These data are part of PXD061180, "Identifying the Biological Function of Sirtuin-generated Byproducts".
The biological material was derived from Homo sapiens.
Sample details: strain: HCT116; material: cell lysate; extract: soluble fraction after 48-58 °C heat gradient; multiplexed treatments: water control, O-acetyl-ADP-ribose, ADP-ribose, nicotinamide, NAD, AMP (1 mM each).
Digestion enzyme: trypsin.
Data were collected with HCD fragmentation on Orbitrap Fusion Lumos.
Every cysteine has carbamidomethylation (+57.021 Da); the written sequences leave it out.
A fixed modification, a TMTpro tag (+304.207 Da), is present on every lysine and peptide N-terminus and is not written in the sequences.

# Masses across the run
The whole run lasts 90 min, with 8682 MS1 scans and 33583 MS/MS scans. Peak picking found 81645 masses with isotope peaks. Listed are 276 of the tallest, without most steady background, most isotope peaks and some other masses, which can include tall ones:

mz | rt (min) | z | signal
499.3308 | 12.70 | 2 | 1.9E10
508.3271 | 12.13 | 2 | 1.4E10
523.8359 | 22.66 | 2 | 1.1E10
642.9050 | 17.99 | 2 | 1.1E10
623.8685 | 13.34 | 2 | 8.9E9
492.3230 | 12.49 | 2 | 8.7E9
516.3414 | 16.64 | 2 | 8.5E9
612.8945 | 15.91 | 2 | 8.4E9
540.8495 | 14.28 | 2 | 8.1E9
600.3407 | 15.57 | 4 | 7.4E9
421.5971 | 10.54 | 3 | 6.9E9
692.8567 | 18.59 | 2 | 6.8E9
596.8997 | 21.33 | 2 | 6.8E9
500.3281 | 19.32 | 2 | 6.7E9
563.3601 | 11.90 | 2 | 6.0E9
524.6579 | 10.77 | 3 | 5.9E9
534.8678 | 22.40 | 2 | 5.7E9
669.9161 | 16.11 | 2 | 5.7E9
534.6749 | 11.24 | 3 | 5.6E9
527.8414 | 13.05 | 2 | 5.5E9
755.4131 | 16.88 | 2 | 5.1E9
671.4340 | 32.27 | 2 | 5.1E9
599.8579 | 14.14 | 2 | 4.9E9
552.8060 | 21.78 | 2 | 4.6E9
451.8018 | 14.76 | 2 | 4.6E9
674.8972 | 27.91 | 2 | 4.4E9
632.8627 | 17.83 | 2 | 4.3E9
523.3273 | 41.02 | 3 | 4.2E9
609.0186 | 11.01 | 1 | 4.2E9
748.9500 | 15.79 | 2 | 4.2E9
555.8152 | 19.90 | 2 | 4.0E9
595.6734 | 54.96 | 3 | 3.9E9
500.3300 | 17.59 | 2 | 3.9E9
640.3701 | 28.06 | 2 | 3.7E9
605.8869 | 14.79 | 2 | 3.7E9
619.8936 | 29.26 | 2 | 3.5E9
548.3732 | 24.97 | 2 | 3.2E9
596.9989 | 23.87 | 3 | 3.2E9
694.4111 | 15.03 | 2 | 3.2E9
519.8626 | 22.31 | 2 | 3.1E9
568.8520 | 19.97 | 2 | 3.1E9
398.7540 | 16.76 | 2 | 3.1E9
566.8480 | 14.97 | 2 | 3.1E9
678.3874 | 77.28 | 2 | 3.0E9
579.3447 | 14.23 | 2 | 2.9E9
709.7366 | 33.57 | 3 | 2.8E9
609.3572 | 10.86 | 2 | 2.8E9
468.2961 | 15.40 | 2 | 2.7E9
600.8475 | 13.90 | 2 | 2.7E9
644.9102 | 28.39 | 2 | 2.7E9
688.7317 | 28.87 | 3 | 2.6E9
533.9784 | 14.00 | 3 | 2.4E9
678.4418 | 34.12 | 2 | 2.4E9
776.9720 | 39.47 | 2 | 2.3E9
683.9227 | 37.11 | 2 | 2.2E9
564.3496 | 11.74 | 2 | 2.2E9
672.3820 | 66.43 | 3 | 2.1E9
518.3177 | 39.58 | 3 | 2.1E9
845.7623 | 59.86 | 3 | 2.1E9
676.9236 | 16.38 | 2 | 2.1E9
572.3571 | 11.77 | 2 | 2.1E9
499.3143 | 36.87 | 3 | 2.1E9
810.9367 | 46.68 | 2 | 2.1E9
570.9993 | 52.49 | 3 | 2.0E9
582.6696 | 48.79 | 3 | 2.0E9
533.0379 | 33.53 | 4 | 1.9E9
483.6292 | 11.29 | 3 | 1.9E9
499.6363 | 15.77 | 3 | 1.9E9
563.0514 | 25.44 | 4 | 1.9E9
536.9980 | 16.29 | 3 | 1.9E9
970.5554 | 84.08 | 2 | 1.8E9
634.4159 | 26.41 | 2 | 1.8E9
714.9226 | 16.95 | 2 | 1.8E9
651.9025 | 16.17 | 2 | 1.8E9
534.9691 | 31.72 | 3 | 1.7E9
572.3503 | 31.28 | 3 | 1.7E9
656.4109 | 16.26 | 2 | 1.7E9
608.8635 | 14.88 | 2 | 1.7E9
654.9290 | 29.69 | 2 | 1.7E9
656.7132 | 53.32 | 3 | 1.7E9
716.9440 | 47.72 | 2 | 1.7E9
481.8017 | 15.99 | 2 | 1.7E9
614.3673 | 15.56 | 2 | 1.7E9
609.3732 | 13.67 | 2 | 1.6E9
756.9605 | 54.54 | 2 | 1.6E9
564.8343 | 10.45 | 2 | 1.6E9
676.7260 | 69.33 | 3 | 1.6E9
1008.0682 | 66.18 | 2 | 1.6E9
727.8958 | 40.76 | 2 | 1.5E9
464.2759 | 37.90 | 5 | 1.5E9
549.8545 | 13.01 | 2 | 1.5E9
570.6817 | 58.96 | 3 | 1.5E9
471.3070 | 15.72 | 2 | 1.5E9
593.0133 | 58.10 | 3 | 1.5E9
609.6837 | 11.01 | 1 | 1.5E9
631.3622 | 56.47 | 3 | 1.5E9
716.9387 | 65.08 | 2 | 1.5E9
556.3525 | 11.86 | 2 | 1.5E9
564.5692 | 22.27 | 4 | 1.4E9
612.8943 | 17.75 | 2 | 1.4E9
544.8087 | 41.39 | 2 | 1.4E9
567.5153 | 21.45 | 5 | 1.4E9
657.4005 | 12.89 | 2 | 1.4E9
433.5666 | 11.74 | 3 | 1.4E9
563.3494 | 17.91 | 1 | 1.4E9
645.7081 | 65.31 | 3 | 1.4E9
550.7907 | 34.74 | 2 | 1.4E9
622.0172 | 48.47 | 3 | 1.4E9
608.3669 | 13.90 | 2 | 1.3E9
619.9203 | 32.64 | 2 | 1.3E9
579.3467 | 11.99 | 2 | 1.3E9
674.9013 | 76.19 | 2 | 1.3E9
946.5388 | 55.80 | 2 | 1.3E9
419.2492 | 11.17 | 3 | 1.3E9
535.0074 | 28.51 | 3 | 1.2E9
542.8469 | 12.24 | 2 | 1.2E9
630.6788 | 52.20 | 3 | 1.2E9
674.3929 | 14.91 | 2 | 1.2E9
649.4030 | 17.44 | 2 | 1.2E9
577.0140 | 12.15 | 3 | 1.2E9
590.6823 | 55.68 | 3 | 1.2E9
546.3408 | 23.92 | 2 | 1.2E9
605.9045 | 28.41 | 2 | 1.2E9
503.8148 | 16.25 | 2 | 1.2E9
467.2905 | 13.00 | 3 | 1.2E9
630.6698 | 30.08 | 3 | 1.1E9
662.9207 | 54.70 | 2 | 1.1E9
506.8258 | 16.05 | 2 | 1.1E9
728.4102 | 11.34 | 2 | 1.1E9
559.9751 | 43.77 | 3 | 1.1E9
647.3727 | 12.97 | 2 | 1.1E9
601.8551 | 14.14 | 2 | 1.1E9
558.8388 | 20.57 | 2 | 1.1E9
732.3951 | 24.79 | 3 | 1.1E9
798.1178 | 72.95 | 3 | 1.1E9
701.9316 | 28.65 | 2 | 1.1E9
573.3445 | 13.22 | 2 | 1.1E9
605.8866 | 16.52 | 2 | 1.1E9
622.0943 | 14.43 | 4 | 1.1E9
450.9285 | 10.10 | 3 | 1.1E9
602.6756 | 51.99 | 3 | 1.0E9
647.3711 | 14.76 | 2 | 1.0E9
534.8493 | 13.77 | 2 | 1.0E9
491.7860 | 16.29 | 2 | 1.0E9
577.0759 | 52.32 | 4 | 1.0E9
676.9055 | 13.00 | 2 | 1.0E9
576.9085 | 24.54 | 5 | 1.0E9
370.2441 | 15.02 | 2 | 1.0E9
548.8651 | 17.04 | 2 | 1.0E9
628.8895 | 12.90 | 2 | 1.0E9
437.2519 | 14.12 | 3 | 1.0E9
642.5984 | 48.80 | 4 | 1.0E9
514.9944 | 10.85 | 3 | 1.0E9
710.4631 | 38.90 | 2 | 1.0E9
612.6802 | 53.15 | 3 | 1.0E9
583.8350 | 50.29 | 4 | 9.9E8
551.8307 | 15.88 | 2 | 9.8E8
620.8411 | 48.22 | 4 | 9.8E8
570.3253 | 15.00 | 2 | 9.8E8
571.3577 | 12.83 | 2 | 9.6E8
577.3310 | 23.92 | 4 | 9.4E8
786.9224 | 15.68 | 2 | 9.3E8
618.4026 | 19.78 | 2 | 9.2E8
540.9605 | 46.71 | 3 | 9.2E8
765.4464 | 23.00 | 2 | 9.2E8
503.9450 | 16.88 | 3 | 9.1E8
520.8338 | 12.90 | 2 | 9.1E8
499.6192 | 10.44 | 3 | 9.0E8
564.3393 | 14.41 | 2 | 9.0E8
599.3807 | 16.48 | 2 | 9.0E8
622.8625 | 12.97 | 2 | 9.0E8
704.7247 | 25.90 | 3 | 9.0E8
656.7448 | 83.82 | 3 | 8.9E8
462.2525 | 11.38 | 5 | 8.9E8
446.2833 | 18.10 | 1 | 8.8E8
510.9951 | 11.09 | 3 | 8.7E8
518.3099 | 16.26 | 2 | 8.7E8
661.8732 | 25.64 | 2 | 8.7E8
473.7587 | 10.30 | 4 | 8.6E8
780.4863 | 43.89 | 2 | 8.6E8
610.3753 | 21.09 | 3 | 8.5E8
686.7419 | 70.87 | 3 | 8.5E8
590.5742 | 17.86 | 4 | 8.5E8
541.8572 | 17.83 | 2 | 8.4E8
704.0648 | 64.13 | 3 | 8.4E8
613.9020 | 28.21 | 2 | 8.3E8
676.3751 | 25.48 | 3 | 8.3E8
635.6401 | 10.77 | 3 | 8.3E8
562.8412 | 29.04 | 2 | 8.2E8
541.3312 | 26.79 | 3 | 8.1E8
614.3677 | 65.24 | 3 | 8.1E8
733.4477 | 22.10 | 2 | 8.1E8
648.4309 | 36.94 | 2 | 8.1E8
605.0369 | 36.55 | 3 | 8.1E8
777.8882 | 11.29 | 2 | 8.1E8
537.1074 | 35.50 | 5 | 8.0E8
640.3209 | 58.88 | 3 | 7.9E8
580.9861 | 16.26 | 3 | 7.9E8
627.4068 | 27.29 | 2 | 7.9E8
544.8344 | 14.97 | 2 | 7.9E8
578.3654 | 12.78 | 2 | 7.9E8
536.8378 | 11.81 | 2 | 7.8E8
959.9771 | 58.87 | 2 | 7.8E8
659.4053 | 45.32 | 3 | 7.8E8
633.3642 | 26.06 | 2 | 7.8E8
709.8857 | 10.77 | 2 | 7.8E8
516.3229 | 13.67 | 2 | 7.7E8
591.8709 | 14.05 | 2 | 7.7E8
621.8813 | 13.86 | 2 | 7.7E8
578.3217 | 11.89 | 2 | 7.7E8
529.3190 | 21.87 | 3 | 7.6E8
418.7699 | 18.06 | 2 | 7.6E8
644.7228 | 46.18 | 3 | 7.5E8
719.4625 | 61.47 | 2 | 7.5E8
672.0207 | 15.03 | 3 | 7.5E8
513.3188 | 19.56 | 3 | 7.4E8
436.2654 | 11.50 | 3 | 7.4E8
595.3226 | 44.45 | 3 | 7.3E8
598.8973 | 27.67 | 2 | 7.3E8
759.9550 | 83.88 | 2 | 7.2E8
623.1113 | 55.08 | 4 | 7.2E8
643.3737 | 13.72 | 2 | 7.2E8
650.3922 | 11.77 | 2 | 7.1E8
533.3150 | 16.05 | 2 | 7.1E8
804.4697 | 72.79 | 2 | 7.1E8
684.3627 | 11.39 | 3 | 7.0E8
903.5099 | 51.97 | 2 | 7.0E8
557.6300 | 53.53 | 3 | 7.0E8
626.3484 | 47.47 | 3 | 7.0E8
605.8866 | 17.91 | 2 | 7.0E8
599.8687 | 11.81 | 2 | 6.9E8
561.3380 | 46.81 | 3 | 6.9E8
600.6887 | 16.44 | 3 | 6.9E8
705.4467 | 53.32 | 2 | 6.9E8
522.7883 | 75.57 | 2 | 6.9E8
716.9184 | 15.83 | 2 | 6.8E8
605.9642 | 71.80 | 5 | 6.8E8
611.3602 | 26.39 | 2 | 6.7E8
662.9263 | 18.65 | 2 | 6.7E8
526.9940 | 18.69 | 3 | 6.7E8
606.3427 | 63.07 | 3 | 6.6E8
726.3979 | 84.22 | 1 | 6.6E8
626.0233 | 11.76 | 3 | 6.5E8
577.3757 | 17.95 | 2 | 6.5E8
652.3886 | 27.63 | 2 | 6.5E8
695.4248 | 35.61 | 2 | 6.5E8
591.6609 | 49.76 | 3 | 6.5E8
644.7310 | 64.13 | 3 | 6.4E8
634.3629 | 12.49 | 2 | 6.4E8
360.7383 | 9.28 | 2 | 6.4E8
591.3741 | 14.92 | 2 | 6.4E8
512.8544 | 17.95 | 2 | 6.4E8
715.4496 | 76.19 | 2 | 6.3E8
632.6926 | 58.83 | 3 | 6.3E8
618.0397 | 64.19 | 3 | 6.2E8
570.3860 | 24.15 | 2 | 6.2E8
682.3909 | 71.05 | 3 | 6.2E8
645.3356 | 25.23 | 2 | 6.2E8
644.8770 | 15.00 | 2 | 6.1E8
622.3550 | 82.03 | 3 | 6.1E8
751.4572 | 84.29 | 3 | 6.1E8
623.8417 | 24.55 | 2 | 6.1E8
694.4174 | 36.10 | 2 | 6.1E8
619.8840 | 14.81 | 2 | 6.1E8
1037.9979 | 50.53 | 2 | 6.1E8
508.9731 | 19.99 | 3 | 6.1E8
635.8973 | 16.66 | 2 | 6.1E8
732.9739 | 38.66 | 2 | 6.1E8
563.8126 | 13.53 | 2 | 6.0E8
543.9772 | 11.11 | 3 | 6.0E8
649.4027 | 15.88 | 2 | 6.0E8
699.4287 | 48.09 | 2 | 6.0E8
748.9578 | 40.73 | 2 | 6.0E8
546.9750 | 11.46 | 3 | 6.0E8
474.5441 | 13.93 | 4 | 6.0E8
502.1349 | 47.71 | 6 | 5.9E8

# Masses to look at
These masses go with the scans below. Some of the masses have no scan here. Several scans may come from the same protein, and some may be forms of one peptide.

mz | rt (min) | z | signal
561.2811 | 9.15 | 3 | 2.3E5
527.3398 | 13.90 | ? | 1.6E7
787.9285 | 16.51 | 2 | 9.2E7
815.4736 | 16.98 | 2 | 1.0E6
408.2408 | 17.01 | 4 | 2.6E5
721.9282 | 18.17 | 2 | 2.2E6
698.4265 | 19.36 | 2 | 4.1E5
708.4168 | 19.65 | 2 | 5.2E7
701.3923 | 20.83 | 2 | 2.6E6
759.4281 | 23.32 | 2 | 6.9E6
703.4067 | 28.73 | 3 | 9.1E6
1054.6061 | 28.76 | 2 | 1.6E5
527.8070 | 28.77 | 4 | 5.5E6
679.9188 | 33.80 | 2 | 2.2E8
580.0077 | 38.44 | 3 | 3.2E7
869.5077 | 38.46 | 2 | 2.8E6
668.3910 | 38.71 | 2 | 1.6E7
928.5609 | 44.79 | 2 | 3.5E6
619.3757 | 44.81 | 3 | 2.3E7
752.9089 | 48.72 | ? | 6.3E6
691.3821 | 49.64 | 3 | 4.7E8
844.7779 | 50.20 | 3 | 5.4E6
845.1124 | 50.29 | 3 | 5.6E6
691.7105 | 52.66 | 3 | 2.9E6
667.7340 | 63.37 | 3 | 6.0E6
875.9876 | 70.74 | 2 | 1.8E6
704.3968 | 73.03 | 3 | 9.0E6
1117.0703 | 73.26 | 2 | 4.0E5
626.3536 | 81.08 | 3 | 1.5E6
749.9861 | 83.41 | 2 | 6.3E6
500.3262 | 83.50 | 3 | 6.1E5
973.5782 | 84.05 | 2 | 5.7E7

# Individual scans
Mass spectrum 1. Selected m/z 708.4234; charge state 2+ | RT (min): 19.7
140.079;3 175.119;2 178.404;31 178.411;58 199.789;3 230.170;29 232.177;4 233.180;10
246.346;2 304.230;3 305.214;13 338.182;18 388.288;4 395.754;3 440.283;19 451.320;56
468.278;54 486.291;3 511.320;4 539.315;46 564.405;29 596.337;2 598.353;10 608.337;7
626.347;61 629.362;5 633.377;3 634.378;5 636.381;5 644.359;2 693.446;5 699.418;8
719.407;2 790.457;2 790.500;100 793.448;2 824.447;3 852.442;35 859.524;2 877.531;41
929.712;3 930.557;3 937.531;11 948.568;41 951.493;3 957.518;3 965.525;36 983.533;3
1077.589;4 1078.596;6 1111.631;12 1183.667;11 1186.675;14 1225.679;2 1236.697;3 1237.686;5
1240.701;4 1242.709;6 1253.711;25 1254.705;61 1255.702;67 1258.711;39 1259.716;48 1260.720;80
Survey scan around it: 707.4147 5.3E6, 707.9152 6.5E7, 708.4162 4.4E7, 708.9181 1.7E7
Candidate sequences:
- YASPEIK: firm
From: Spectrin alpha chain, non-erythrocytic 1 (SPTAN1, Q13813)
Peak labels: 305.214 -> tag ion; 395.754 -> y4^2; 440.283 -> a1; 451.320 -> y1; 468.278 -> b1; 511.320 -> a2; 539.315 -> b2; 564.405 -> y2; 598.353 -> a3; 608.337 -> b3-H2O; 626.347 -> b3; 693.446 -> y3; 699.418 -> precursor-H2O^2; 790.500 -> y4; 824.447 -> a5; 852.442 -> b5; 859.524 -> y5-H2O; 877.531 -> y5; 930.557 -> y6-H2O; 937.531 -> a6; 948.568 -> y6; 965.525 -> b6

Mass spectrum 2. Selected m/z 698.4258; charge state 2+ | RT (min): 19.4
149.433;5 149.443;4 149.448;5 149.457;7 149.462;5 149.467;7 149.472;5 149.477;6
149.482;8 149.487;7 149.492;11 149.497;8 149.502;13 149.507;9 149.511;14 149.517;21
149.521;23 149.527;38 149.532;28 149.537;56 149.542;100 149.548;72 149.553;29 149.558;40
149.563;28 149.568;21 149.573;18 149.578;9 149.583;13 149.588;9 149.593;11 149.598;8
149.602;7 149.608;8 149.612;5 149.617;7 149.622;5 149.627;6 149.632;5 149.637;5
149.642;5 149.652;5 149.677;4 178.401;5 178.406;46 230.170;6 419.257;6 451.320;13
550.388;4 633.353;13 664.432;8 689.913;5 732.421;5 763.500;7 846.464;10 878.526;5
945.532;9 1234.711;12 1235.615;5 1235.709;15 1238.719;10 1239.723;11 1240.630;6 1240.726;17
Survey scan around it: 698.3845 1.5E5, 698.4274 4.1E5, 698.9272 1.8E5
Candidate sequences:
- NVDVNVK: good
From: Acyl-CoA-binding domain-containing protein 6 (ACBD6, Q9BR61)
Peak labels: 419.257 -> b1; 451.320 -> y1; 550.388 -> y2; 633.353 -> b3; 664.432 -> y3; 689.913 -> precursor-NH3^2; 732.421 -> b4; 763.500 -> y4; 846.464 -> b5; 878.526 -> y5; 945.532 -> b6

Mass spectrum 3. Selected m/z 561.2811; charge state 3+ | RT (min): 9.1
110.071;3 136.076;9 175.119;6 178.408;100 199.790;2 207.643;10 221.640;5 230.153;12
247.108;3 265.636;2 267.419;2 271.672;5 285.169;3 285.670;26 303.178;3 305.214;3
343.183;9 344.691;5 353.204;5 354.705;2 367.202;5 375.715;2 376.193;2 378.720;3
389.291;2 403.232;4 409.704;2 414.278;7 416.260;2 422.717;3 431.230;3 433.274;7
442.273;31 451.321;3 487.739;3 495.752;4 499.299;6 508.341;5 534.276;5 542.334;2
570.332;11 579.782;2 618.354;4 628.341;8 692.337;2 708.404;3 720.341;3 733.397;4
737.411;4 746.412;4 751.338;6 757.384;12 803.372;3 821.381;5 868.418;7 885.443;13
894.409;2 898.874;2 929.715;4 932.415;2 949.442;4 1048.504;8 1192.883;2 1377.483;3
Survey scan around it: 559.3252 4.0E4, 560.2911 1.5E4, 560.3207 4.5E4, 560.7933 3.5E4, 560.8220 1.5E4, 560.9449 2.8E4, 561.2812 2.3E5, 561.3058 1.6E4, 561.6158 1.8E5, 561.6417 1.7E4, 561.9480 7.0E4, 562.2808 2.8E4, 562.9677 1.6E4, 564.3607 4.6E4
Candidate sequences:
- HQYQEEM(ox)IQR: firm
From: OTU domain-containing protein 7B (OTUD7B, Q6GQQ9)
Peak labels: 110.071 -> Imm-H; 136.076 -> Imm-Y; 175.119 -> y1; 221.640 -> b1^2; 285.169 -> y2-H2O; 285.670 -> b2^2; 303.178 -> y2; 305.214 -> tag ion; 367.202 -> b3^2; 414.278 -> a1; 416.260 -> y3; 422.717 -> b4-NH3^2; 431.230 -> b4^2; 442.273 -> b1; 495.752 -> b5^2; 499.299 -> y4-CH4SO; 542.334 -> a2; 570.332 -> b2; 628.341 -> y5-CH4SO; 692.337 -> y5; 733.397 -> b3; 757.384 -> y6-CH4SO; 803.372 -> y6-H2O; 821.381 -> y6; 885.443 -> y7-CH4SO; 932.415 -> y7-NH3; 949.442 -> y7; 1048.504 -> y8-CH4SO

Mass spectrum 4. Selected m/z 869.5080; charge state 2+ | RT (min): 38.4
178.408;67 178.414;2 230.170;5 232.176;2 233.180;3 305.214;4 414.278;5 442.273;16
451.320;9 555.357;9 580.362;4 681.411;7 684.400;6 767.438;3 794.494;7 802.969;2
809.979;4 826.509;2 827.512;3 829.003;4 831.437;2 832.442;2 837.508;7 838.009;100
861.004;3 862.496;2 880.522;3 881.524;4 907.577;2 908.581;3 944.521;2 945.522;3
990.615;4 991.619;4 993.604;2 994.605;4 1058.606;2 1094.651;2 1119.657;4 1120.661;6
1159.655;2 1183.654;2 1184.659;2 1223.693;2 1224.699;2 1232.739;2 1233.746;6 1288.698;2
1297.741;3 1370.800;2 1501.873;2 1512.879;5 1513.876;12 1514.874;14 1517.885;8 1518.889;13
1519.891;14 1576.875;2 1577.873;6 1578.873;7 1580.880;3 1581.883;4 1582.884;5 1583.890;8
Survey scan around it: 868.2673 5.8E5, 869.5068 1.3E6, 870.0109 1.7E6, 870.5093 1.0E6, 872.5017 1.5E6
Candidate sequences:
- HIEM(ox)ILTEK: firm
From: Large ribosomal subunit protein uL22 (RPL17, P18621)
Peak labels: 305.214 -> tag ion; 414.278 -> a1; 442.273 -> b1; 451.320 -> y1; 555.357 -> b2; 580.362 -> y2; 681.411 -> y3; 684.400 -> b3; 767.438 -> b4-CH4SO; 794.494 -> y4; 831.437 -> b4; 832.442 -> b4 iso1; 837.508 -> precursor-CH4SO^2; 880.522 -> b5-CH4SO; 907.577 -> y5; 944.521 -> b5; 990.615 -> y6-CH4SO; 991.619 -> y6-CH4SO iso1; 993.604 -> b6-CH4SO; 1094.651 -> b7-CH4SO; 1119.657 -> y7-CH4SO; 1183.654 -> y7; 1223.693 -> b8-CH4SO; 1224.699 -> b8-CH4SO iso1; 1232.739 -> y8-CH4SO

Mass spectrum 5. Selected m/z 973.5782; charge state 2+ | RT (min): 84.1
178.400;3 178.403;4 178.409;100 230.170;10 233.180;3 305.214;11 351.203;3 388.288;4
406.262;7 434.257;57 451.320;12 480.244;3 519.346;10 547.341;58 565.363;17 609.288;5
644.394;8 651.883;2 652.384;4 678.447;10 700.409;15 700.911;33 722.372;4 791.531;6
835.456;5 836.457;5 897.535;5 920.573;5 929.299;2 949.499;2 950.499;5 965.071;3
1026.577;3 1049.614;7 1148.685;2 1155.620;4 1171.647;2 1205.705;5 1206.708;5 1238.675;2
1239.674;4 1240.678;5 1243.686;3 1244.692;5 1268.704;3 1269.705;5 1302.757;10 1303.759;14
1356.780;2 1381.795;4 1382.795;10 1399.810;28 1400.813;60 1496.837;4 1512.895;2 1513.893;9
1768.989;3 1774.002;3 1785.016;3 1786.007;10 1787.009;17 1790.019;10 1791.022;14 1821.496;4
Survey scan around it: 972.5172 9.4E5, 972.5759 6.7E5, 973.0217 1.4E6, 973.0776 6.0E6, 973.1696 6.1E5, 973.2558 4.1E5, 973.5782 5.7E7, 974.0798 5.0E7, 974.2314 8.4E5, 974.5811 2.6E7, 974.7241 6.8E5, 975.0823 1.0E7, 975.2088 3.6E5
Candidate sequences:
- ELPPGVEELLNK: firm
From: Major vault protein (MVP, Q14764)
Peak labels: 305.214 -> tag ion; 351.203 -> int(PPGV); 406.262 -> a1; 434.257 -> b1; 451.320 -> y1; 480.244 -> int(PPGVE); 519.346 -> a2; 547.341 -> b2; 565.363 -> y2; 609.288 -> int(PPGVEE); 644.394 -> b3; 651.883 -> y9^2; 652.384 -> y9^2 iso1; 678.447 -> y3; 700.409 -> y10^2; 791.531 -> y4; 897.535 -> b6; 920.573 -> y5; 965.071 -> precursor-NH3^2; 1026.577 -> b7; 1049.614 -> y6; 1148.685 -> y7; 1155.620 -> b8; 1205.705 -> y8; 1206.708 -> y8 iso1; 1268.704 -> b9; 1302.757 -> y9; 1303.759 -> y9 iso1; 1381.795 -> b10; 1382.795 -> y10-NH3; 1399.810 -> y10; 1512.895 -> y11

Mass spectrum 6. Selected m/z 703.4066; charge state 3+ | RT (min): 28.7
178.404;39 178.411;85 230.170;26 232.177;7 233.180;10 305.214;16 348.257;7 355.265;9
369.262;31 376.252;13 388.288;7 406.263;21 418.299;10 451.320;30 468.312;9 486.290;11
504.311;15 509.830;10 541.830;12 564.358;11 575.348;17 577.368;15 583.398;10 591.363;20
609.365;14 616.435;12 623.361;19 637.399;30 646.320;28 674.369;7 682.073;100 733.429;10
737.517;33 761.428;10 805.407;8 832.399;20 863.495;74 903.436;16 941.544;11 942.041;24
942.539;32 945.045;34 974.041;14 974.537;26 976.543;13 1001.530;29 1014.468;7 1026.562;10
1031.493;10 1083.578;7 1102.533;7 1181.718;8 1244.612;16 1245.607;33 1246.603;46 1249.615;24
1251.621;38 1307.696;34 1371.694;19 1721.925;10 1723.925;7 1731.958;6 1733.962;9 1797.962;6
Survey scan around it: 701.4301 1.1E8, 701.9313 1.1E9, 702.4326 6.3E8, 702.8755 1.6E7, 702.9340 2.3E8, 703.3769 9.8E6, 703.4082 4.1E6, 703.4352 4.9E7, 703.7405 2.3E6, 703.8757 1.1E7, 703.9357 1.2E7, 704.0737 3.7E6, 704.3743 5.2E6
Candidate sequences:
- KPTM(ox)YPEWK: firm
From: Protein kinase C delta type (PRKCD, Q05655)
Peak labels: 305.214 -> tag ion; 369.262 -> b1^2; 451.320 -> y1; 468.312 -> b3^2; 541.830 -> b4^2; 623.361 -> b5^2; 637.399 -> y2; 682.073 -> precursor-CH4SO^3; 737.517 -> b1; 863.495 -> y4; 1026.562 -> y5; 1181.718 -> b5-CH4SO; 1307.696 -> y8-CH4SO; 1371.694 -> y8

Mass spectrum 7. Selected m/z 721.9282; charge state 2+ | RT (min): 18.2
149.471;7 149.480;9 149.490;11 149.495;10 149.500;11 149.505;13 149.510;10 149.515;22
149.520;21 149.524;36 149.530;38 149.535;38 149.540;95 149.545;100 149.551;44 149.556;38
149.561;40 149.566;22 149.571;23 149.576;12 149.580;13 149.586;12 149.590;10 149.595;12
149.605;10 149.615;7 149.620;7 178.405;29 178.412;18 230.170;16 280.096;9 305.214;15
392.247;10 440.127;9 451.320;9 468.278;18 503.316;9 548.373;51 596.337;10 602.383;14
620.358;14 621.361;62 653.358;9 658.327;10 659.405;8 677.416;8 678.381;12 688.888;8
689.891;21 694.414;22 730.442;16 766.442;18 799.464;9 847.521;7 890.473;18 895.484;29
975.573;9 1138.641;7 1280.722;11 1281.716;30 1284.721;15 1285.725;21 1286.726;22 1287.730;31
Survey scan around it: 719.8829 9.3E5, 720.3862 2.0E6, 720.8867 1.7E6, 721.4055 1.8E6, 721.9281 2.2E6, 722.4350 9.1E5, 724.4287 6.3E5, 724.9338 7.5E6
Candidate sequences:
- YQGIEPK: fair
From: GA-binding protein alpha chain (GABPA, Q06546), if the peptide is right
Peak labels: 305.214 -> tag ion; 451.320 -> y1; 468.278 -> b1; 548.373 -> y2; 596.337 -> b2; 653.358 -> b3; 659.405 -> y3-H2O; 677.416 -> y3; 766.442 -> b4; 847.521 -> y5; 895.484 -> b5; 975.573 -> y6

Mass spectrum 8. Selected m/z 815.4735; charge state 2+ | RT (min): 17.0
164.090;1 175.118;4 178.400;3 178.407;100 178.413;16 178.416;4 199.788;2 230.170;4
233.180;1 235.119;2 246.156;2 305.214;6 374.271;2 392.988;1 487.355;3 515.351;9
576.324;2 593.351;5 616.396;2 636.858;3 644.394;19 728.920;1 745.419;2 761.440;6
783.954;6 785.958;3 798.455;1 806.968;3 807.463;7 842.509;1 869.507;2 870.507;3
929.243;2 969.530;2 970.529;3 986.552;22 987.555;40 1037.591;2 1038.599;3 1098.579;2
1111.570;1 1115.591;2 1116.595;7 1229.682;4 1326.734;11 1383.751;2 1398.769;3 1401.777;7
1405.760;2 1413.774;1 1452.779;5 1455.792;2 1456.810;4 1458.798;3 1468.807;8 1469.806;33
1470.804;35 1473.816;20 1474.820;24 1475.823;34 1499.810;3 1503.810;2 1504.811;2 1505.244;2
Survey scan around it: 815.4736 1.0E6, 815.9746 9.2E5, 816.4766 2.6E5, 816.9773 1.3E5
Candidate sequences:
- PLEPQPAPHLAR: firm
From: 116 kDa U5 small nuclear ribonucleoprotein component (EFTUD2, Q15029)
Peak labels: 175.118 -> y1; 246.156 -> y2; 305.214 -> tag ion; 374.271 -> a1; 487.355 -> a2; 515.351 -> b2; 576.324 -> y5-NH3; 593.351 -> y5; 616.396 -> a3; 644.394 -> b3; 761.440 -> y7; 869.507 -> b5; 969.530 -> y9-NH3; 986.552 -> y9; 1037.591 -> b7; 1115.591 -> y10

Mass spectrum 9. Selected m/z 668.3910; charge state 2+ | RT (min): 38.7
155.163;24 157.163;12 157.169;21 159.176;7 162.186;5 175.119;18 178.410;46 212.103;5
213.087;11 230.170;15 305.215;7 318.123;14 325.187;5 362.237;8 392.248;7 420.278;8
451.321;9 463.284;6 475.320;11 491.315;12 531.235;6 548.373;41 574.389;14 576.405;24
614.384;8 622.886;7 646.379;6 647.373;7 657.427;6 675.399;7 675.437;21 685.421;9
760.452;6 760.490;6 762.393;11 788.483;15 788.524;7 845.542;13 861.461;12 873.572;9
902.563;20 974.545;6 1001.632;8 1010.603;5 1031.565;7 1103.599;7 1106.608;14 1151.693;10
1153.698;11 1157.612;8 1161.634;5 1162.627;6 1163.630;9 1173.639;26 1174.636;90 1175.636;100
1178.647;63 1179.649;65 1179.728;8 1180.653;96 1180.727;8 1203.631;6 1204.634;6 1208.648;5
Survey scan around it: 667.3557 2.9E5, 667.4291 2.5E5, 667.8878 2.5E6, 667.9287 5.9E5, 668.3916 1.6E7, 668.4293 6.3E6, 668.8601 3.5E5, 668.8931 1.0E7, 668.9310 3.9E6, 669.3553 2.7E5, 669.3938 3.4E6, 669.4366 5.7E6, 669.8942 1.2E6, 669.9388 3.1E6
Candidate sequences:
- GLLSNVLCR: good
From: Leukemia inhibitory factor (LIF, P15018)
Peak labels: 175.119 -> y1; 305.215 -> tag ion; 318.123 -> y2-NH3; 362.237 -> b1; 475.320 -> b2; 657.427 -> b4-H2O; 675.437 -> b4; 861.461 -> y7; 974.545 -> y8; 1001.632 -> b7

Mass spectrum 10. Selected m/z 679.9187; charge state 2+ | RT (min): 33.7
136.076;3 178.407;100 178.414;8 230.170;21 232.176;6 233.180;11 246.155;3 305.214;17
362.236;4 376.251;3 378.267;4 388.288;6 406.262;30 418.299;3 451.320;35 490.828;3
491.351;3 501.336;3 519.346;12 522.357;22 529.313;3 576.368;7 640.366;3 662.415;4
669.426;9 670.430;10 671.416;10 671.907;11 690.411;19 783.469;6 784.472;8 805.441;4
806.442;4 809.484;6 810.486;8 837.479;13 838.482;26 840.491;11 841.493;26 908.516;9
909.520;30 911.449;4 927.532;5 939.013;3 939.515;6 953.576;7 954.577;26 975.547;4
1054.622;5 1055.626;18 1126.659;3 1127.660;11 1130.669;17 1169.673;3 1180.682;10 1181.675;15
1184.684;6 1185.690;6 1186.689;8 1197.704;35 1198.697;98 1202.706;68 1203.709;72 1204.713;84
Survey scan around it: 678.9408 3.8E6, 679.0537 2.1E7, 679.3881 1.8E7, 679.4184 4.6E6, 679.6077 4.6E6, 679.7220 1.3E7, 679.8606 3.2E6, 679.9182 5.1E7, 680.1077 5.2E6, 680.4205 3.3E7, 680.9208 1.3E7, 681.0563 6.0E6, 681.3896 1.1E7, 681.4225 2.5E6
Candidate sequences:
- TLGNFAK: firm
From: Small ribosomal subunit protein uS5 (RPS2, P15880)
Peak labels: 305.214 -> tag ion; 378.267 -> a1; 406.262 -> b1; 451.320 -> y1; 491.351 -> a2; 501.336 -> b2-H2O; 519.346 -> b2; 522.357 -> y2; 576.368 -> b3; 662.415 -> a4; 669.426 -> y3; 690.411 -> b4; 783.469 -> y4; 809.484 -> a5; 837.479 -> b5; 840.491 -> y5; 908.516 -> b6; 953.576 -> y6

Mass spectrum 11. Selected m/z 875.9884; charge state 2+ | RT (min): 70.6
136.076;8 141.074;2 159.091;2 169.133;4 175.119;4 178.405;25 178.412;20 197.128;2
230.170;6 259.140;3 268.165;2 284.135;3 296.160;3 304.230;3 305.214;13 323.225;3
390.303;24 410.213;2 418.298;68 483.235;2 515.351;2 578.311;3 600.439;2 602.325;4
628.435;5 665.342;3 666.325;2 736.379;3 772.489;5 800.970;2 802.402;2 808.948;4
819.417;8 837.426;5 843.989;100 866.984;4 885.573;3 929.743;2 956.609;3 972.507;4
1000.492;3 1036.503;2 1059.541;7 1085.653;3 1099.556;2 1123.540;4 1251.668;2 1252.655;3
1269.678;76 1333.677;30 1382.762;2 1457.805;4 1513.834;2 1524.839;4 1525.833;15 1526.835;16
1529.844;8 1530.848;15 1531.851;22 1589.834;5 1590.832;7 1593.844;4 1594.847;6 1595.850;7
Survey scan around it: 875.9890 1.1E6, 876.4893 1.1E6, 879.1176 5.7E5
Candidate sequences:
- LPLSGLAESVGM(ox)TR: firm
From: Centrosomal protein of 85 kDa (CEP85, Q6P2H3)
Peak labels: 175.119 -> y1; 259.140 -> y2-NH3; 305.214 -> tag ion; 390.303 -> a1; 418.298 -> b1; 515.351 -> b2; 600.439 -> a3; 602.325 -> y6-CH4SO; 628.435 -> b3; 666.325 -> y6; 772.489 -> b5; 802.402 -> y8-CH4SO; 843.989 -> precursor-CH4SO^2; 866.984 -> precursor-H2O^2; 885.573 -> b6; 956.609 -> b7; 972.507 -> y10-CH4SO; 1036.503 -> y10; 1059.541 -> y11-CH4SO; 1085.653 -> b8; 1123.540 -> y11; 1269.678 -> y13-CH4SO; 1333.677 -> y13; 1457.805 -> b12-H2O

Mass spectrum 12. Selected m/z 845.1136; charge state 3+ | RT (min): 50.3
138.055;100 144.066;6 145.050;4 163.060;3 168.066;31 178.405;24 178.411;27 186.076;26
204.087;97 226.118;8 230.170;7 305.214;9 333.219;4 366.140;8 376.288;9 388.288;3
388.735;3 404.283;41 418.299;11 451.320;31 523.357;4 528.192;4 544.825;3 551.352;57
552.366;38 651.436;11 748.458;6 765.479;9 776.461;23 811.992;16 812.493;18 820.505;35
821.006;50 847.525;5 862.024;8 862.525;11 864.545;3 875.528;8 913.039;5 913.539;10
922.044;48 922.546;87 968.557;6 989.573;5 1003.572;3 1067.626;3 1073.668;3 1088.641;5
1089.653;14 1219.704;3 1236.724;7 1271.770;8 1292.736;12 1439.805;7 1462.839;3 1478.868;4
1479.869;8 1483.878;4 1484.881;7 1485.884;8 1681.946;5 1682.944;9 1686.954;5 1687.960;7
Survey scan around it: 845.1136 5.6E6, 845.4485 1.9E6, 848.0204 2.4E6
Candidate sequences:
- VFPQVN(HexNAc2Hex3)VTK with an M+1 precursor: good
From: Alpha-N-acetylglucosaminidase (NAGLU, P54802)
Peak labels: 138.055 -> ox HexNAc fragment; 144.066 -> ox HexNAc fragment; 168.066 -> ox HexNAc-2H2O; 186.076 -> ox HexNAc-H2O; 204.087 -> ox HexNAc; 226.118 -> int(PQ); 305.214 -> tag ion; 366.140 -> ox HexHexNAc; 376.288 -> a1; 404.283 -> b1; 451.320 -> y1; 523.357 -> a2; 528.192 -> ox Hex2HexNAc; 551.352 -> b2; 552.366 -> y2; 651.436 -> y3; 748.458 -> y4-NH3; 765.479 -> y4; 776.461 -> b4; 820.505 -> Y0^2; 821.006 -> Y0^2 iso1; 847.525 -> y5-NH3; 864.545 -> y5; 875.528 -> b5; 922.044 -> Y1^2; 922.546 -> Y1^2 iso1; 989.573 -> b6; 1088.641 -> b7; 1089.653 -> y7; 1219.704 -> y8-NH3; 1236.724 -> y8

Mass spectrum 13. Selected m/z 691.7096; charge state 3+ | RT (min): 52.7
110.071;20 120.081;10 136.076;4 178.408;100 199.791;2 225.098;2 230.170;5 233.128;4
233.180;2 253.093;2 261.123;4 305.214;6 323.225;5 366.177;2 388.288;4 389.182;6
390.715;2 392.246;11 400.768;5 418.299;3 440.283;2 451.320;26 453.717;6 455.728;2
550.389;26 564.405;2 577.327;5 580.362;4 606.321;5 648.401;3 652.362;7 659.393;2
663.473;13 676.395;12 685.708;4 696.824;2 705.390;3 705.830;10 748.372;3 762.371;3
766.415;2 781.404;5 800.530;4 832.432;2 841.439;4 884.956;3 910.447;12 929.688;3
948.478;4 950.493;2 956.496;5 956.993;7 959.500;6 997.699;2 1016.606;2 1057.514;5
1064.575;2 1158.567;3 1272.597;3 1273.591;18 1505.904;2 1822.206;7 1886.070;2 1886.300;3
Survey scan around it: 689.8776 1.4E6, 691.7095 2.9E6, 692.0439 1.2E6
Candidate sequences:
- SPYQ(deam)EFTDHLVK: firm
From: Small ribosomal subunit protein uS5 (RPS2, P15880)
Peak labels: 110.071 -> Imm-H; 120.081 -> Imm-F; 136.076 -> Imm-Y; 225.098 -> int(DH-CO); 233.128 -> int(PY-CO); 253.093 -> int(DH); 261.123 -> int(PY); 305.214 -> tag ion; 366.177 -> int(DHL); 392.246 -> b1; 400.768 -> y4^2; 451.320 -> y1; 550.389 -> y2; 652.362 -> b3; 663.473 -> y3; 685.708 -> precursor-H2O^3; 696.824 -> b9-H2O^2; 705.830 -> b9^2; 762.371 -> b10^2; 781.404 -> b4; 800.530 -> y4; 832.432 -> y11-H2O^2; 841.439 -> y11^2; 910.447 -> b5; 1016.606 -> y6; 1057.514 -> b6; 1158.567 -> b7; 1273.591 -> b8

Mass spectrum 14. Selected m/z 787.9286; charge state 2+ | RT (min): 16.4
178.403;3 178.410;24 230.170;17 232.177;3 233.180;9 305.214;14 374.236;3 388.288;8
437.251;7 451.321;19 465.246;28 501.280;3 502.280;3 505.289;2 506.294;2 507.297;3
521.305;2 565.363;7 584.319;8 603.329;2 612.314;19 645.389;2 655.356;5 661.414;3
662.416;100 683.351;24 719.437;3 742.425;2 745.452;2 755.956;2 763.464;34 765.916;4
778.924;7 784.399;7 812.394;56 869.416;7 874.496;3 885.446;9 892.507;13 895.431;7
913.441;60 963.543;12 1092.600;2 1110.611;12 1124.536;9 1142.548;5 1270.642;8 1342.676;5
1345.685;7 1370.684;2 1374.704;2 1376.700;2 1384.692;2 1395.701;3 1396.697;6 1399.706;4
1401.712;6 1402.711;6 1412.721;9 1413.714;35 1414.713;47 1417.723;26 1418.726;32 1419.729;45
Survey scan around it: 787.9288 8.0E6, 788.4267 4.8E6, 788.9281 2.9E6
Candidate sequences:
- CFAETPNK: firm
From: 116 kDa U5 small nuclear ribonucleoprotein component (EFTUD2, Q15029)
Peak labels: 305.214 -> tag ion; 437.251 -> a1; 451.321 -> y1; 465.246 -> b1; 565.363 -> y2; 584.319 -> a2; 612.314 -> b2; 645.389 -> y3-NH3; 655.356 -> a3; 662.416 -> y3; 683.351 -> b3; 745.452 -> y4-H2O; 763.464 -> y4; 778.924 -> precursor-H2O^2; 784.399 -> a4; 812.394 -> b4; 874.496 -> y5-H2O; 885.446 -> a5; 892.507 -> y5; 895.431 -> b5-H2O; 913.441 -> b5; 963.543 -> y6; 1092.600 -> y7-H2O; 1110.611 -> y7; 1124.536 -> b7

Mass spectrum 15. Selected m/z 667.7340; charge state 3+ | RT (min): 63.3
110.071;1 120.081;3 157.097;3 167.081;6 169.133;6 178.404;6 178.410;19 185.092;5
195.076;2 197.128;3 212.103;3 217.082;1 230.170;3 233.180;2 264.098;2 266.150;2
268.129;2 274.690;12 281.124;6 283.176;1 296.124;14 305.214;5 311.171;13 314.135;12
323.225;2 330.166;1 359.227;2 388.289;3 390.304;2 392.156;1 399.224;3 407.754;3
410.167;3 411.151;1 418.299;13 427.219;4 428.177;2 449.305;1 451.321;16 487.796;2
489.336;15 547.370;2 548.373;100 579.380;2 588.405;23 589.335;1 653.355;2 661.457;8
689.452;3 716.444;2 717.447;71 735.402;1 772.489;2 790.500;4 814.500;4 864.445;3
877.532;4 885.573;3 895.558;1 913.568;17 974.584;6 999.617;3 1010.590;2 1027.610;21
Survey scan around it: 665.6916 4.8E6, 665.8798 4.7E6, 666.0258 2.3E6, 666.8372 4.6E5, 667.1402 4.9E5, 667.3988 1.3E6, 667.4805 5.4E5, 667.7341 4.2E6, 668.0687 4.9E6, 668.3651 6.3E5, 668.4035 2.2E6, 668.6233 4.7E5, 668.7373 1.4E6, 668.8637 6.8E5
Candidate sequences:
- IAVEPVNPSELPK: firm
From: 116 kDa U5 small nuclear ribonucleoprotein component (EFTUD2, Q15029)
Peak labels: 157.097 -> int(PS-CO); 167.081 -> int(PS-H2O); 169.133 -> int(PV-CO); 185.092 -> int(PS); 197.128 -> int(PV); 212.103 -> int(NP); 217.082 -> int(SE); 274.690 -> y2^2; 296.124 -> int(PSE-H2O); 305.214 -> tag ion; 311.171 -> int(PVN); 314.135 -> int(PSE); 330.166 -> int(SEL); 390.304 -> a1; 418.299 -> b1; 427.219 -> int(PSEL); 428.177 -> int(NPSE); 451.321 -> y1; 487.796 -> y6^2; 489.336 -> b2; 548.373 -> y2; 588.405 -> b3; 661.457 -> y3; 689.452 -> a4; 717.447 -> b4; 772.489 -> y4-H2O; 790.500 -> y4; 814.500 -> b5; 877.532 -> y5; 885.573 -> a6; 895.558 -> b6-H2O; 913.568 -> b6; 974.584 -> y6; 999.617 -> a7; 1010.590 -> b7-NH3; 1027.610 -> b7

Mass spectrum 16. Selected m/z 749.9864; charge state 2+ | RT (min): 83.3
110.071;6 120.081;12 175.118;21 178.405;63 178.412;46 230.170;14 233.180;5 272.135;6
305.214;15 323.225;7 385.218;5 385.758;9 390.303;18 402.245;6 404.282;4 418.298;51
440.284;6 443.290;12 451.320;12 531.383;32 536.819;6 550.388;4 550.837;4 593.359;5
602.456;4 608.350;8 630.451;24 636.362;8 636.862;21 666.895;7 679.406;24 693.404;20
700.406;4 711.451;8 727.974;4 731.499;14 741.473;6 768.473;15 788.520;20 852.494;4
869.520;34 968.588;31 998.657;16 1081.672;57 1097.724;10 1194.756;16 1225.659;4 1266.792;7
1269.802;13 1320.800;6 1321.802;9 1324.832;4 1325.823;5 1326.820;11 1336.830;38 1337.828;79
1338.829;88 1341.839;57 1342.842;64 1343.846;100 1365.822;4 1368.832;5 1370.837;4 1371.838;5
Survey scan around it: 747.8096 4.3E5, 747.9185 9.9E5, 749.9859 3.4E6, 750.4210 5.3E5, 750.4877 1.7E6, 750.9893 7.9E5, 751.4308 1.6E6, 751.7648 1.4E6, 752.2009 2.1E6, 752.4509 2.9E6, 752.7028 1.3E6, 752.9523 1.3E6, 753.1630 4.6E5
Candidate sequences:
- LLVTGPLVLNR: firm
From: Large ribosomal subunit protein eL6 (RPL6, Q02878)
Peak labels: 175.118 -> y1; 272.135 -> y2-NH3; 305.214 -> tag ion; 385.218 -> y3-NH3; 390.303 -> a1; 402.245 -> y3; 418.298 -> b1; 440.284 -> int(LVLN); 531.383 -> b2; 602.456 -> a3; 630.451 -> b3; 711.451 -> y6; 731.499 -> b4; 741.473 -> precursor-NH3^2; 768.473 -> y7; 788.520 -> b5; 852.494 -> y8-NH3; 869.520 -> y8; 968.588 -> y9; 998.657 -> b7; 1081.672 -> y10; 1097.724 -> b8

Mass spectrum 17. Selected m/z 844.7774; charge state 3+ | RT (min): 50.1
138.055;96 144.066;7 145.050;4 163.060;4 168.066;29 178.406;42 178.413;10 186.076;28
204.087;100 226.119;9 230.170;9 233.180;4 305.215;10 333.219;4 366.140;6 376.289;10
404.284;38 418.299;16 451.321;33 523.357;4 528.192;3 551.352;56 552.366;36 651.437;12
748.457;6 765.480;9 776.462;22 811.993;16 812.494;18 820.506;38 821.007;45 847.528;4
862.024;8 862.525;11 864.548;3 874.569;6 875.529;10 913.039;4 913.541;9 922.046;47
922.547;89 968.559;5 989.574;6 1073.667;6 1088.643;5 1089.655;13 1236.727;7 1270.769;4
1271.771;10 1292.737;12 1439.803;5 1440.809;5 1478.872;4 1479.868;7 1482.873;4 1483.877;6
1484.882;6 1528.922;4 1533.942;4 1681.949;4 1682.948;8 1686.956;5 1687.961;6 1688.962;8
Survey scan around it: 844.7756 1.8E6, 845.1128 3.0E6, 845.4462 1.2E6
Candidate sequences:
- VFPQVN(HexNAc2Hex3)VTK: good
From: Alpha-N-acetylglucosaminidase (NAGLU, P54802)
Peak labels: 138.055 -> ox HexNAc fragment; 144.066 -> ox HexNAc fragment; 168.066 -> ox HexNAc-2H2O; 186.076 -> ox HexNAc-H2O; 204.087 -> ox HexNAc; 226.119 -> int(PQ); 305.215 -> tag ion; 366.140 -> ox HexHexNAc; 376.289 -> a1; 404.284 -> b1; 451.321 -> y1; 523.357 -> a2; 528.192 -> ox Hex2HexNAc; 551.352 -> b2; 552.366 -> y2; 651.437 -> y3; 748.457 -> y4-NH3; 765.480 -> y4; 776.462 -> b4; 820.506 -> Y0^2; 821.007 -> Y0^2 iso1; 847.528 -> y5-NH3; 864.548 -> y5; 875.529 -> b5; 922.046 -> Y1^2; 922.547 -> Y1^2 iso1; 989.574 -> b6; 1088.643 -> b7; 1089.655 -> y7; 1236.727 -> y8

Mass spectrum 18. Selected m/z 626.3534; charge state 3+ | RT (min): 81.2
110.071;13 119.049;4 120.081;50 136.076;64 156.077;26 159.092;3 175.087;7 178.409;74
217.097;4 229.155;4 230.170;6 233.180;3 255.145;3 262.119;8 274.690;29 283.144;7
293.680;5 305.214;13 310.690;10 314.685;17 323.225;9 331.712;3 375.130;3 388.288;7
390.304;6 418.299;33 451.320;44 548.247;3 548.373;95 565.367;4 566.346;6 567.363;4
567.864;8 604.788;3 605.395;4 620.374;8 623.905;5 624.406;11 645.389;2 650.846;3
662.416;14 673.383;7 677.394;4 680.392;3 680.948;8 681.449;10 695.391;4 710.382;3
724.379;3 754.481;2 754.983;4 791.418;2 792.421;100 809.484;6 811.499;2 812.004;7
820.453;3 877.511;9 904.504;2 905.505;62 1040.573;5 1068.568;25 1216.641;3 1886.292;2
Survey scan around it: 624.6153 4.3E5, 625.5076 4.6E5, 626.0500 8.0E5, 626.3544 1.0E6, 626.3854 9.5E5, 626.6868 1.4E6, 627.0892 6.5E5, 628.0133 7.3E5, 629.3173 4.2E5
Candidate sequences:
- LW(ox)GDIYFNPK: good
From: 116 kDa U5 small nuclear ribonucleoprotein component (EFTUD2, Q15029)
Peak labels: 120.081 -> Imm-F; 136.076 -> Imm-Y; 159.092 -> Imm-W; 262.119 -> int(FN); 274.690 -> y2^2; 305.214 -> tag ion; 331.712 -> y3^2; 375.130 -> int(W(ox)GD); 390.304 -> a1; 418.299 -> b1; 451.320 -> y1; 548.373 -> y2; 620.374 -> b2; 645.389 -> y3-NH3; 662.416 -> y3; 677.394 -> b3; 792.421 -> b4; 809.484 -> y4; 877.511 -> a5; 905.505 -> b5; 1040.573 -> a6; 1068.568 -> b6

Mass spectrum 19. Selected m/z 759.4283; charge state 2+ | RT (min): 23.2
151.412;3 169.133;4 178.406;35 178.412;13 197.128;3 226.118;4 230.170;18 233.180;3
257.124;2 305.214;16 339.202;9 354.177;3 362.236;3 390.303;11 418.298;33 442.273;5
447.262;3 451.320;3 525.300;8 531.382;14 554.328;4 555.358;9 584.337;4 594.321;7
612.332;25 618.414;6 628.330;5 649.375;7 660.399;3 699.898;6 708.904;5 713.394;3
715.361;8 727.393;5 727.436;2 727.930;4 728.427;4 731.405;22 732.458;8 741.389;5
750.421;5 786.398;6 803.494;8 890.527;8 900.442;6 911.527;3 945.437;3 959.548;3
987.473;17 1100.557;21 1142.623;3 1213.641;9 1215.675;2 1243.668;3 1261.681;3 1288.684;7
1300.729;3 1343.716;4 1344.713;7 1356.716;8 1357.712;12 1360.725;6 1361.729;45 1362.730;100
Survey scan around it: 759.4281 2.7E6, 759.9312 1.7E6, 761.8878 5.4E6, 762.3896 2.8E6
Candidate sequences: unidentified

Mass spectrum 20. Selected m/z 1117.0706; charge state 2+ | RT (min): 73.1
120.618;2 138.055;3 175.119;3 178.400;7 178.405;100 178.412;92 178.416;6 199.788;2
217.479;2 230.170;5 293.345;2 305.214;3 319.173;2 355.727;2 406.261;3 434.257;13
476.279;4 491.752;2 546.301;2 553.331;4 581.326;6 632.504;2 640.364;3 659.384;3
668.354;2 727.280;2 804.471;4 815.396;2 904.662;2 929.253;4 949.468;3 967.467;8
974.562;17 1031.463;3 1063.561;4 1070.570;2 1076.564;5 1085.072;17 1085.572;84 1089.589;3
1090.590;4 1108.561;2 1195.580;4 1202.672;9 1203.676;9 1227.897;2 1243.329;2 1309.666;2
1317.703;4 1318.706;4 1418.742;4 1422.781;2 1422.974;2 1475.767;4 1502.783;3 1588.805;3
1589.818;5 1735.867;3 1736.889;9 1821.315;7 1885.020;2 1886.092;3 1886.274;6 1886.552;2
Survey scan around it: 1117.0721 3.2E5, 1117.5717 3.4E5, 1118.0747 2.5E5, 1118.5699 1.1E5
Candidate sequences:
- EFSM(ox)TDIDLTTLNISGR: firm
From: GA-binding protein alpha chain (GABPA, Q06546)
Peak labels: 175.119 -> y1; 305.214 -> tag ion; 319.173 -> y3; 406.261 -> a1; 434.257 -> b1; 546.301 -> y5; 553.331 -> a2; 581.326 -> b2; 640.364 -> a3; 659.384 -> y6; 668.354 -> b3; 815.396 -> b4; 967.467 -> b6-CH4SO; 974.562 -> y9; 1031.463 -> b6; 1085.072 -> precursor-CH4SO^2; 1089.589 -> y10; 1090.590 -> y10 iso1; 1108.561 -> precursor-NH3^2; 1195.580 -> b8-CH4SO; 1202.672 -> y11; 1203.676 -> y11 iso1; 1317.703 -> y12; 1318.706 -> y12 iso1; 1418.742 -> y13

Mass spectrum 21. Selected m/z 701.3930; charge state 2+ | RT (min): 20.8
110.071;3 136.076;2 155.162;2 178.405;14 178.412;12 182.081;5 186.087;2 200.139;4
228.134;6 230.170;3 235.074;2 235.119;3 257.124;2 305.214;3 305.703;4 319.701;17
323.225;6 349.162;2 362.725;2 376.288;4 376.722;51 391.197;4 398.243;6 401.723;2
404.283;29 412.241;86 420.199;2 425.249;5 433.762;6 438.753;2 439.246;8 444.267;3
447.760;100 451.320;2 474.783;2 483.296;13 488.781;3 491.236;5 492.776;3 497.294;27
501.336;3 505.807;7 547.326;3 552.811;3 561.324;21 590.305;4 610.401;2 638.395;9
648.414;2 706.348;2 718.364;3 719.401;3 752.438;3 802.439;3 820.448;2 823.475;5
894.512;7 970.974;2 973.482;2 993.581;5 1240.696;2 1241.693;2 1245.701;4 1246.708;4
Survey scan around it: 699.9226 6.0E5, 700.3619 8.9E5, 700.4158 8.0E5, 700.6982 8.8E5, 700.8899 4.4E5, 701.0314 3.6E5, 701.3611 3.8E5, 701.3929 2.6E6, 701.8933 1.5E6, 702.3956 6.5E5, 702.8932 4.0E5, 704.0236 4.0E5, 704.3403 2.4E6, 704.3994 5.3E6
Candidate sequences:
- VPHNAAVQVY: firm
From: Major vault protein (MVP, Q14764)
Peak labels: 110.071 -> Imm-H; 136.076 -> Imm-Y; 182.081 -> y1; 186.087 -> int(NA); 200.139 -> int(VQ-CO); 228.134 -> int(VQ); 235.119 -> int(PH); 257.124 -> int(NAA); 305.214 -> tag ion; 349.162 -> int(PHN); 376.288 -> a1; 391.197 -> y3-H2O; 404.283 -> b1; 412.241 -> b5^2; 420.199 -> int(PHNA); 438.753 -> b6-H2O^2; 439.246 -> b6-NH3^2; 447.760 -> b6^2; 488.781 -> b7-NH3^2; 491.236 -> int(PHNAA); 497.294 -> b7^2; 501.336 -> b2; 552.811 -> b8-NH3^2; 561.324 -> b8^2; 590.305 -> int(PHNAAV); 610.401 -> a3; 638.395 -> b3; 752.438 -> b4; 823.475 -> b5; 894.512 -> b6; 993.581 -> b7

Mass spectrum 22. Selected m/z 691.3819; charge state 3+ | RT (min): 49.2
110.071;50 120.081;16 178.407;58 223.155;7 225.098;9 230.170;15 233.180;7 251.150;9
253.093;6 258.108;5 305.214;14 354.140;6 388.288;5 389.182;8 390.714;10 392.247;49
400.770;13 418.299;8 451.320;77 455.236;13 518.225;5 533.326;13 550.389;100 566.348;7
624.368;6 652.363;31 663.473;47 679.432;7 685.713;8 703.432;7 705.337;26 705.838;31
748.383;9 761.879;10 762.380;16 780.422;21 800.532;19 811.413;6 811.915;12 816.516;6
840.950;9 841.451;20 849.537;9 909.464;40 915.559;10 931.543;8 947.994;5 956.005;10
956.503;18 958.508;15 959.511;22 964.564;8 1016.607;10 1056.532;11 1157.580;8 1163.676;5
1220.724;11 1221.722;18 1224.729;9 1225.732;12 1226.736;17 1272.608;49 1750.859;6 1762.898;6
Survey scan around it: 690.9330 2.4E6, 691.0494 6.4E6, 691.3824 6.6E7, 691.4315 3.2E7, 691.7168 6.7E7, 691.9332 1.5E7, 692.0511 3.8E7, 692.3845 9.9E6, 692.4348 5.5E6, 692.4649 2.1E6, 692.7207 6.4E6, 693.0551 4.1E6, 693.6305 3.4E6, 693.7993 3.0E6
Compared with scan 13, the neutral mass is about 0.98 Da lighter. Shared peaks include scan 13's b1, b3, y1, y2, y3, y4, y4^2 and y6. Shifted by that mass: scan 13's b4 to 780.422, b5 to 909.464, b6 to 1056.532, b7 to 1157.580, b8 to 1272.608.
Candidate sequences:
- SPYQEFTDHLVK: firm
From: Small ribosomal subunit protein uS5 (RPS2, P15880)
Peak labels: 110.071 -> Imm-H; 120.081 -> Imm-F; 223.155 -> int(HL-CO); 225.098 -> int(DH-CO); 251.150 -> int(HL); 253.093 -> int(DH); 258.108 -> int(QE); 305.214 -> tag ion; 354.140 -> int(TDH); 389.182 -> int(PYQ); 392.247 -> b1; 400.770 -> y4^2; 451.320 -> y1; 518.225 -> int(PYQE); 550.389 -> y2; 624.368 -> a3; 652.363 -> b3; 663.473 -> y3; 685.713 -> precursor-NH3^3; 705.337 -> b9^2; 705.838 -> b9^2 iso1; 761.879 -> b10^2; 762.380 -> b10^2 iso1; 780.422 -> b4; 800.532 -> y4; 811.413 -> b11^2; 840.950 -> y11^2; 909.464 -> b5; 915.559 -> y5; 1016.607 -> y6; 1056.532 -> b6; 1157.580 -> b7; 1163.676 -> y7; 1272.608 -> b8

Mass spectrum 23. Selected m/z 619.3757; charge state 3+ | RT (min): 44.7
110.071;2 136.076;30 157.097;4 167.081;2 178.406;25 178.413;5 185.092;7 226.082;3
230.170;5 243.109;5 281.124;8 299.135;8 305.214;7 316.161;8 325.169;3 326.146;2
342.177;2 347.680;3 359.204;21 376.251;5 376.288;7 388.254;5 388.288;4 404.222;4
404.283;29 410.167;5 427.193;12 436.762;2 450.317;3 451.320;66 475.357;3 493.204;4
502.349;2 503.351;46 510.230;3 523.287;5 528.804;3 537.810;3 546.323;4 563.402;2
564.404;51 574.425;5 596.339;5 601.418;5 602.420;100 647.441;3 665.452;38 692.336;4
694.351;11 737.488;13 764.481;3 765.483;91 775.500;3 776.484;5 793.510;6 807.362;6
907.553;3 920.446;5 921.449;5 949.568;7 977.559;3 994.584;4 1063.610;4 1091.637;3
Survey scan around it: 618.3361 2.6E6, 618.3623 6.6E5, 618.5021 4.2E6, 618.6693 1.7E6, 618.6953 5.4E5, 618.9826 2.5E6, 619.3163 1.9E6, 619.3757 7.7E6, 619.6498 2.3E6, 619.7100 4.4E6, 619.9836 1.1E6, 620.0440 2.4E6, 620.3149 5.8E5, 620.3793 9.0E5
Candidate sequences:
- VVVYPSNQTLK: firm
From: Probable tRNA(His) guanylyltransferase (THG1L, Q9NWX6)
Peak labels: 136.076 -> Imm-Y; 157.097 -> int(PS-CO); 167.081 -> int(PS-H2O); 185.092 -> int(PS); 243.109 -> int(NQ); 281.124 -> int(PSN-H2O); 299.135 -> int(PSN); 305.214 -> tag ion; 376.288 -> a1; 388.254 -> y4-H2O^2; 404.283 -> b1; 427.193 -> int(PSNQ); 451.320 -> y1; 475.357 -> a2; 503.351 -> b2; 537.810 -> y7-NH3^2; 546.323 -> y7^2; 564.404 -> y2; 574.425 -> a3; 602.420 -> b3; 647.441 -> y3-H2O; 665.452 -> y3; 737.488 -> a4; 765.483 -> b4; 775.500 -> y4-H2O; 776.484 -> y4-NH3; 793.510 -> y4; 907.553 -> y5; 949.568 -> b6; 977.559 -> y6-NH3; 994.584 -> y6; 1063.610 -> b7; 1091.637 -> y7

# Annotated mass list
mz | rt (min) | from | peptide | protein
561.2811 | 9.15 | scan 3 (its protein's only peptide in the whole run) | HQYQEEM(ox)IQR | OTUD7B (rests on one peptide)
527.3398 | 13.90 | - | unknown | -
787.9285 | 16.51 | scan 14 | CFAETPNK | EFTUD2
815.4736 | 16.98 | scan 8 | PLEPQPAPHLAR | EFTUD2
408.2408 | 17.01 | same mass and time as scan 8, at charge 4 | PLEPQPAPHLAR | EFTUD2
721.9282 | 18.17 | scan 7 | YQGIEPK (uncertain) | GABPA, if the peptide is right
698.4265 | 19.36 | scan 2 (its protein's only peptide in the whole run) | NVDVNVK | ACBD6 (rests on one peptide)
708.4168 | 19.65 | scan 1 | YASPEIK | SPTAN1
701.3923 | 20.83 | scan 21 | VPHNAAVQVY | MVP
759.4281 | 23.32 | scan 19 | unknown | -
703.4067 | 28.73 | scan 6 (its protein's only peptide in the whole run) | KPTM(ox)YPEWK | PRKCD (rests on one peptide)
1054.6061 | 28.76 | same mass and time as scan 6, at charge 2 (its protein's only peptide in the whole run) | KPTM(ox)YPEWK | PRKCD (rests on one peptide)
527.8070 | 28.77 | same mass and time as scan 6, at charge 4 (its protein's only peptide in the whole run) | KPTM(ox)YPEWK | PRKCD (rests on one peptide)
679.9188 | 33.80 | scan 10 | TLGNFAK | RPS2
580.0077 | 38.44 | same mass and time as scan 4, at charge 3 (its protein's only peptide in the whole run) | HIEM(ox)ILTEK | RPL17 (rests on one peptide)
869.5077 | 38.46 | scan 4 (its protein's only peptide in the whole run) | HIEM(ox)ILTEK | RPL17 (rests on one peptide)
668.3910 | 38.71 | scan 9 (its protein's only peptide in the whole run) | GLLSNVLCR | LIF (rests on one peptide)
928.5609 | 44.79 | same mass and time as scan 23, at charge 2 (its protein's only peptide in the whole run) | VVVYPSNQTLK | THG1L (rests on one peptide)
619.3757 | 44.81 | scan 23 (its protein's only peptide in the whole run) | VVVYPSNQTLK | THG1L (rests on one peptide)
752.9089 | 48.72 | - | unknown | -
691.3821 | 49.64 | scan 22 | SPYQEFTDHLVK | RPS2
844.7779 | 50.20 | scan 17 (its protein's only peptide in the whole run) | VFPQVN(HexNAc2Hex3)VTK | NAGLU (rests on one peptide)
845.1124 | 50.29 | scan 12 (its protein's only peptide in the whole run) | VFPQVN(HexNAc2Hex3)VTK with an M+1 precursor | NAGLU (rests on one peptide)
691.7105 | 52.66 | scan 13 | SPYQ(deam)EFTDHLVK | RPS2
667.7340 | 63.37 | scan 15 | IAVEPVNPSELPK | EFTUD2
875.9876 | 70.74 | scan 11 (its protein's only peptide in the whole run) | LPLSGLAESVGM(ox)TR | CEP85 (rests on one peptide)
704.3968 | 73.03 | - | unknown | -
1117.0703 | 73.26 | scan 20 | EFSM(ox)TDIDLTTLNISGR | GABPA
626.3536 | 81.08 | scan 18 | LW(ox)GDIYFNPK | EFTUD2
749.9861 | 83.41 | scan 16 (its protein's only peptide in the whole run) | LLVTGPLVLNR | RPL6 (rests on one peptide)
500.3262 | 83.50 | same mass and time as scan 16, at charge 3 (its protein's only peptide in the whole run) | LLVTGPLVLNR | RPL6 (rests on one peptide)
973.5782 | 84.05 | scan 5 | ELPPGVEELLNK | MVP

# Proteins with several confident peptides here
- Scans 5 and 21: 2 peptides of Major vault protein (MVP, Q14764). These scans cover residues 418-429 and 462-471 of its 893 residues.
- Scans 8, 14, 15 and 18: 4 peptides of 116 kDa U5 small nuclear ribonucleoprotein component (EFTUD2, Q15029). These scans cover residues 343-352, 590-602, 674-681 and 920-931 of its 972 residues.
- Scans 10, 13 and 22: 2 peptides of Small ribosomal subunit protein uS5 (RPS2, P15880). These scans cover residues 232-238 and 264-275 of its 293 residues.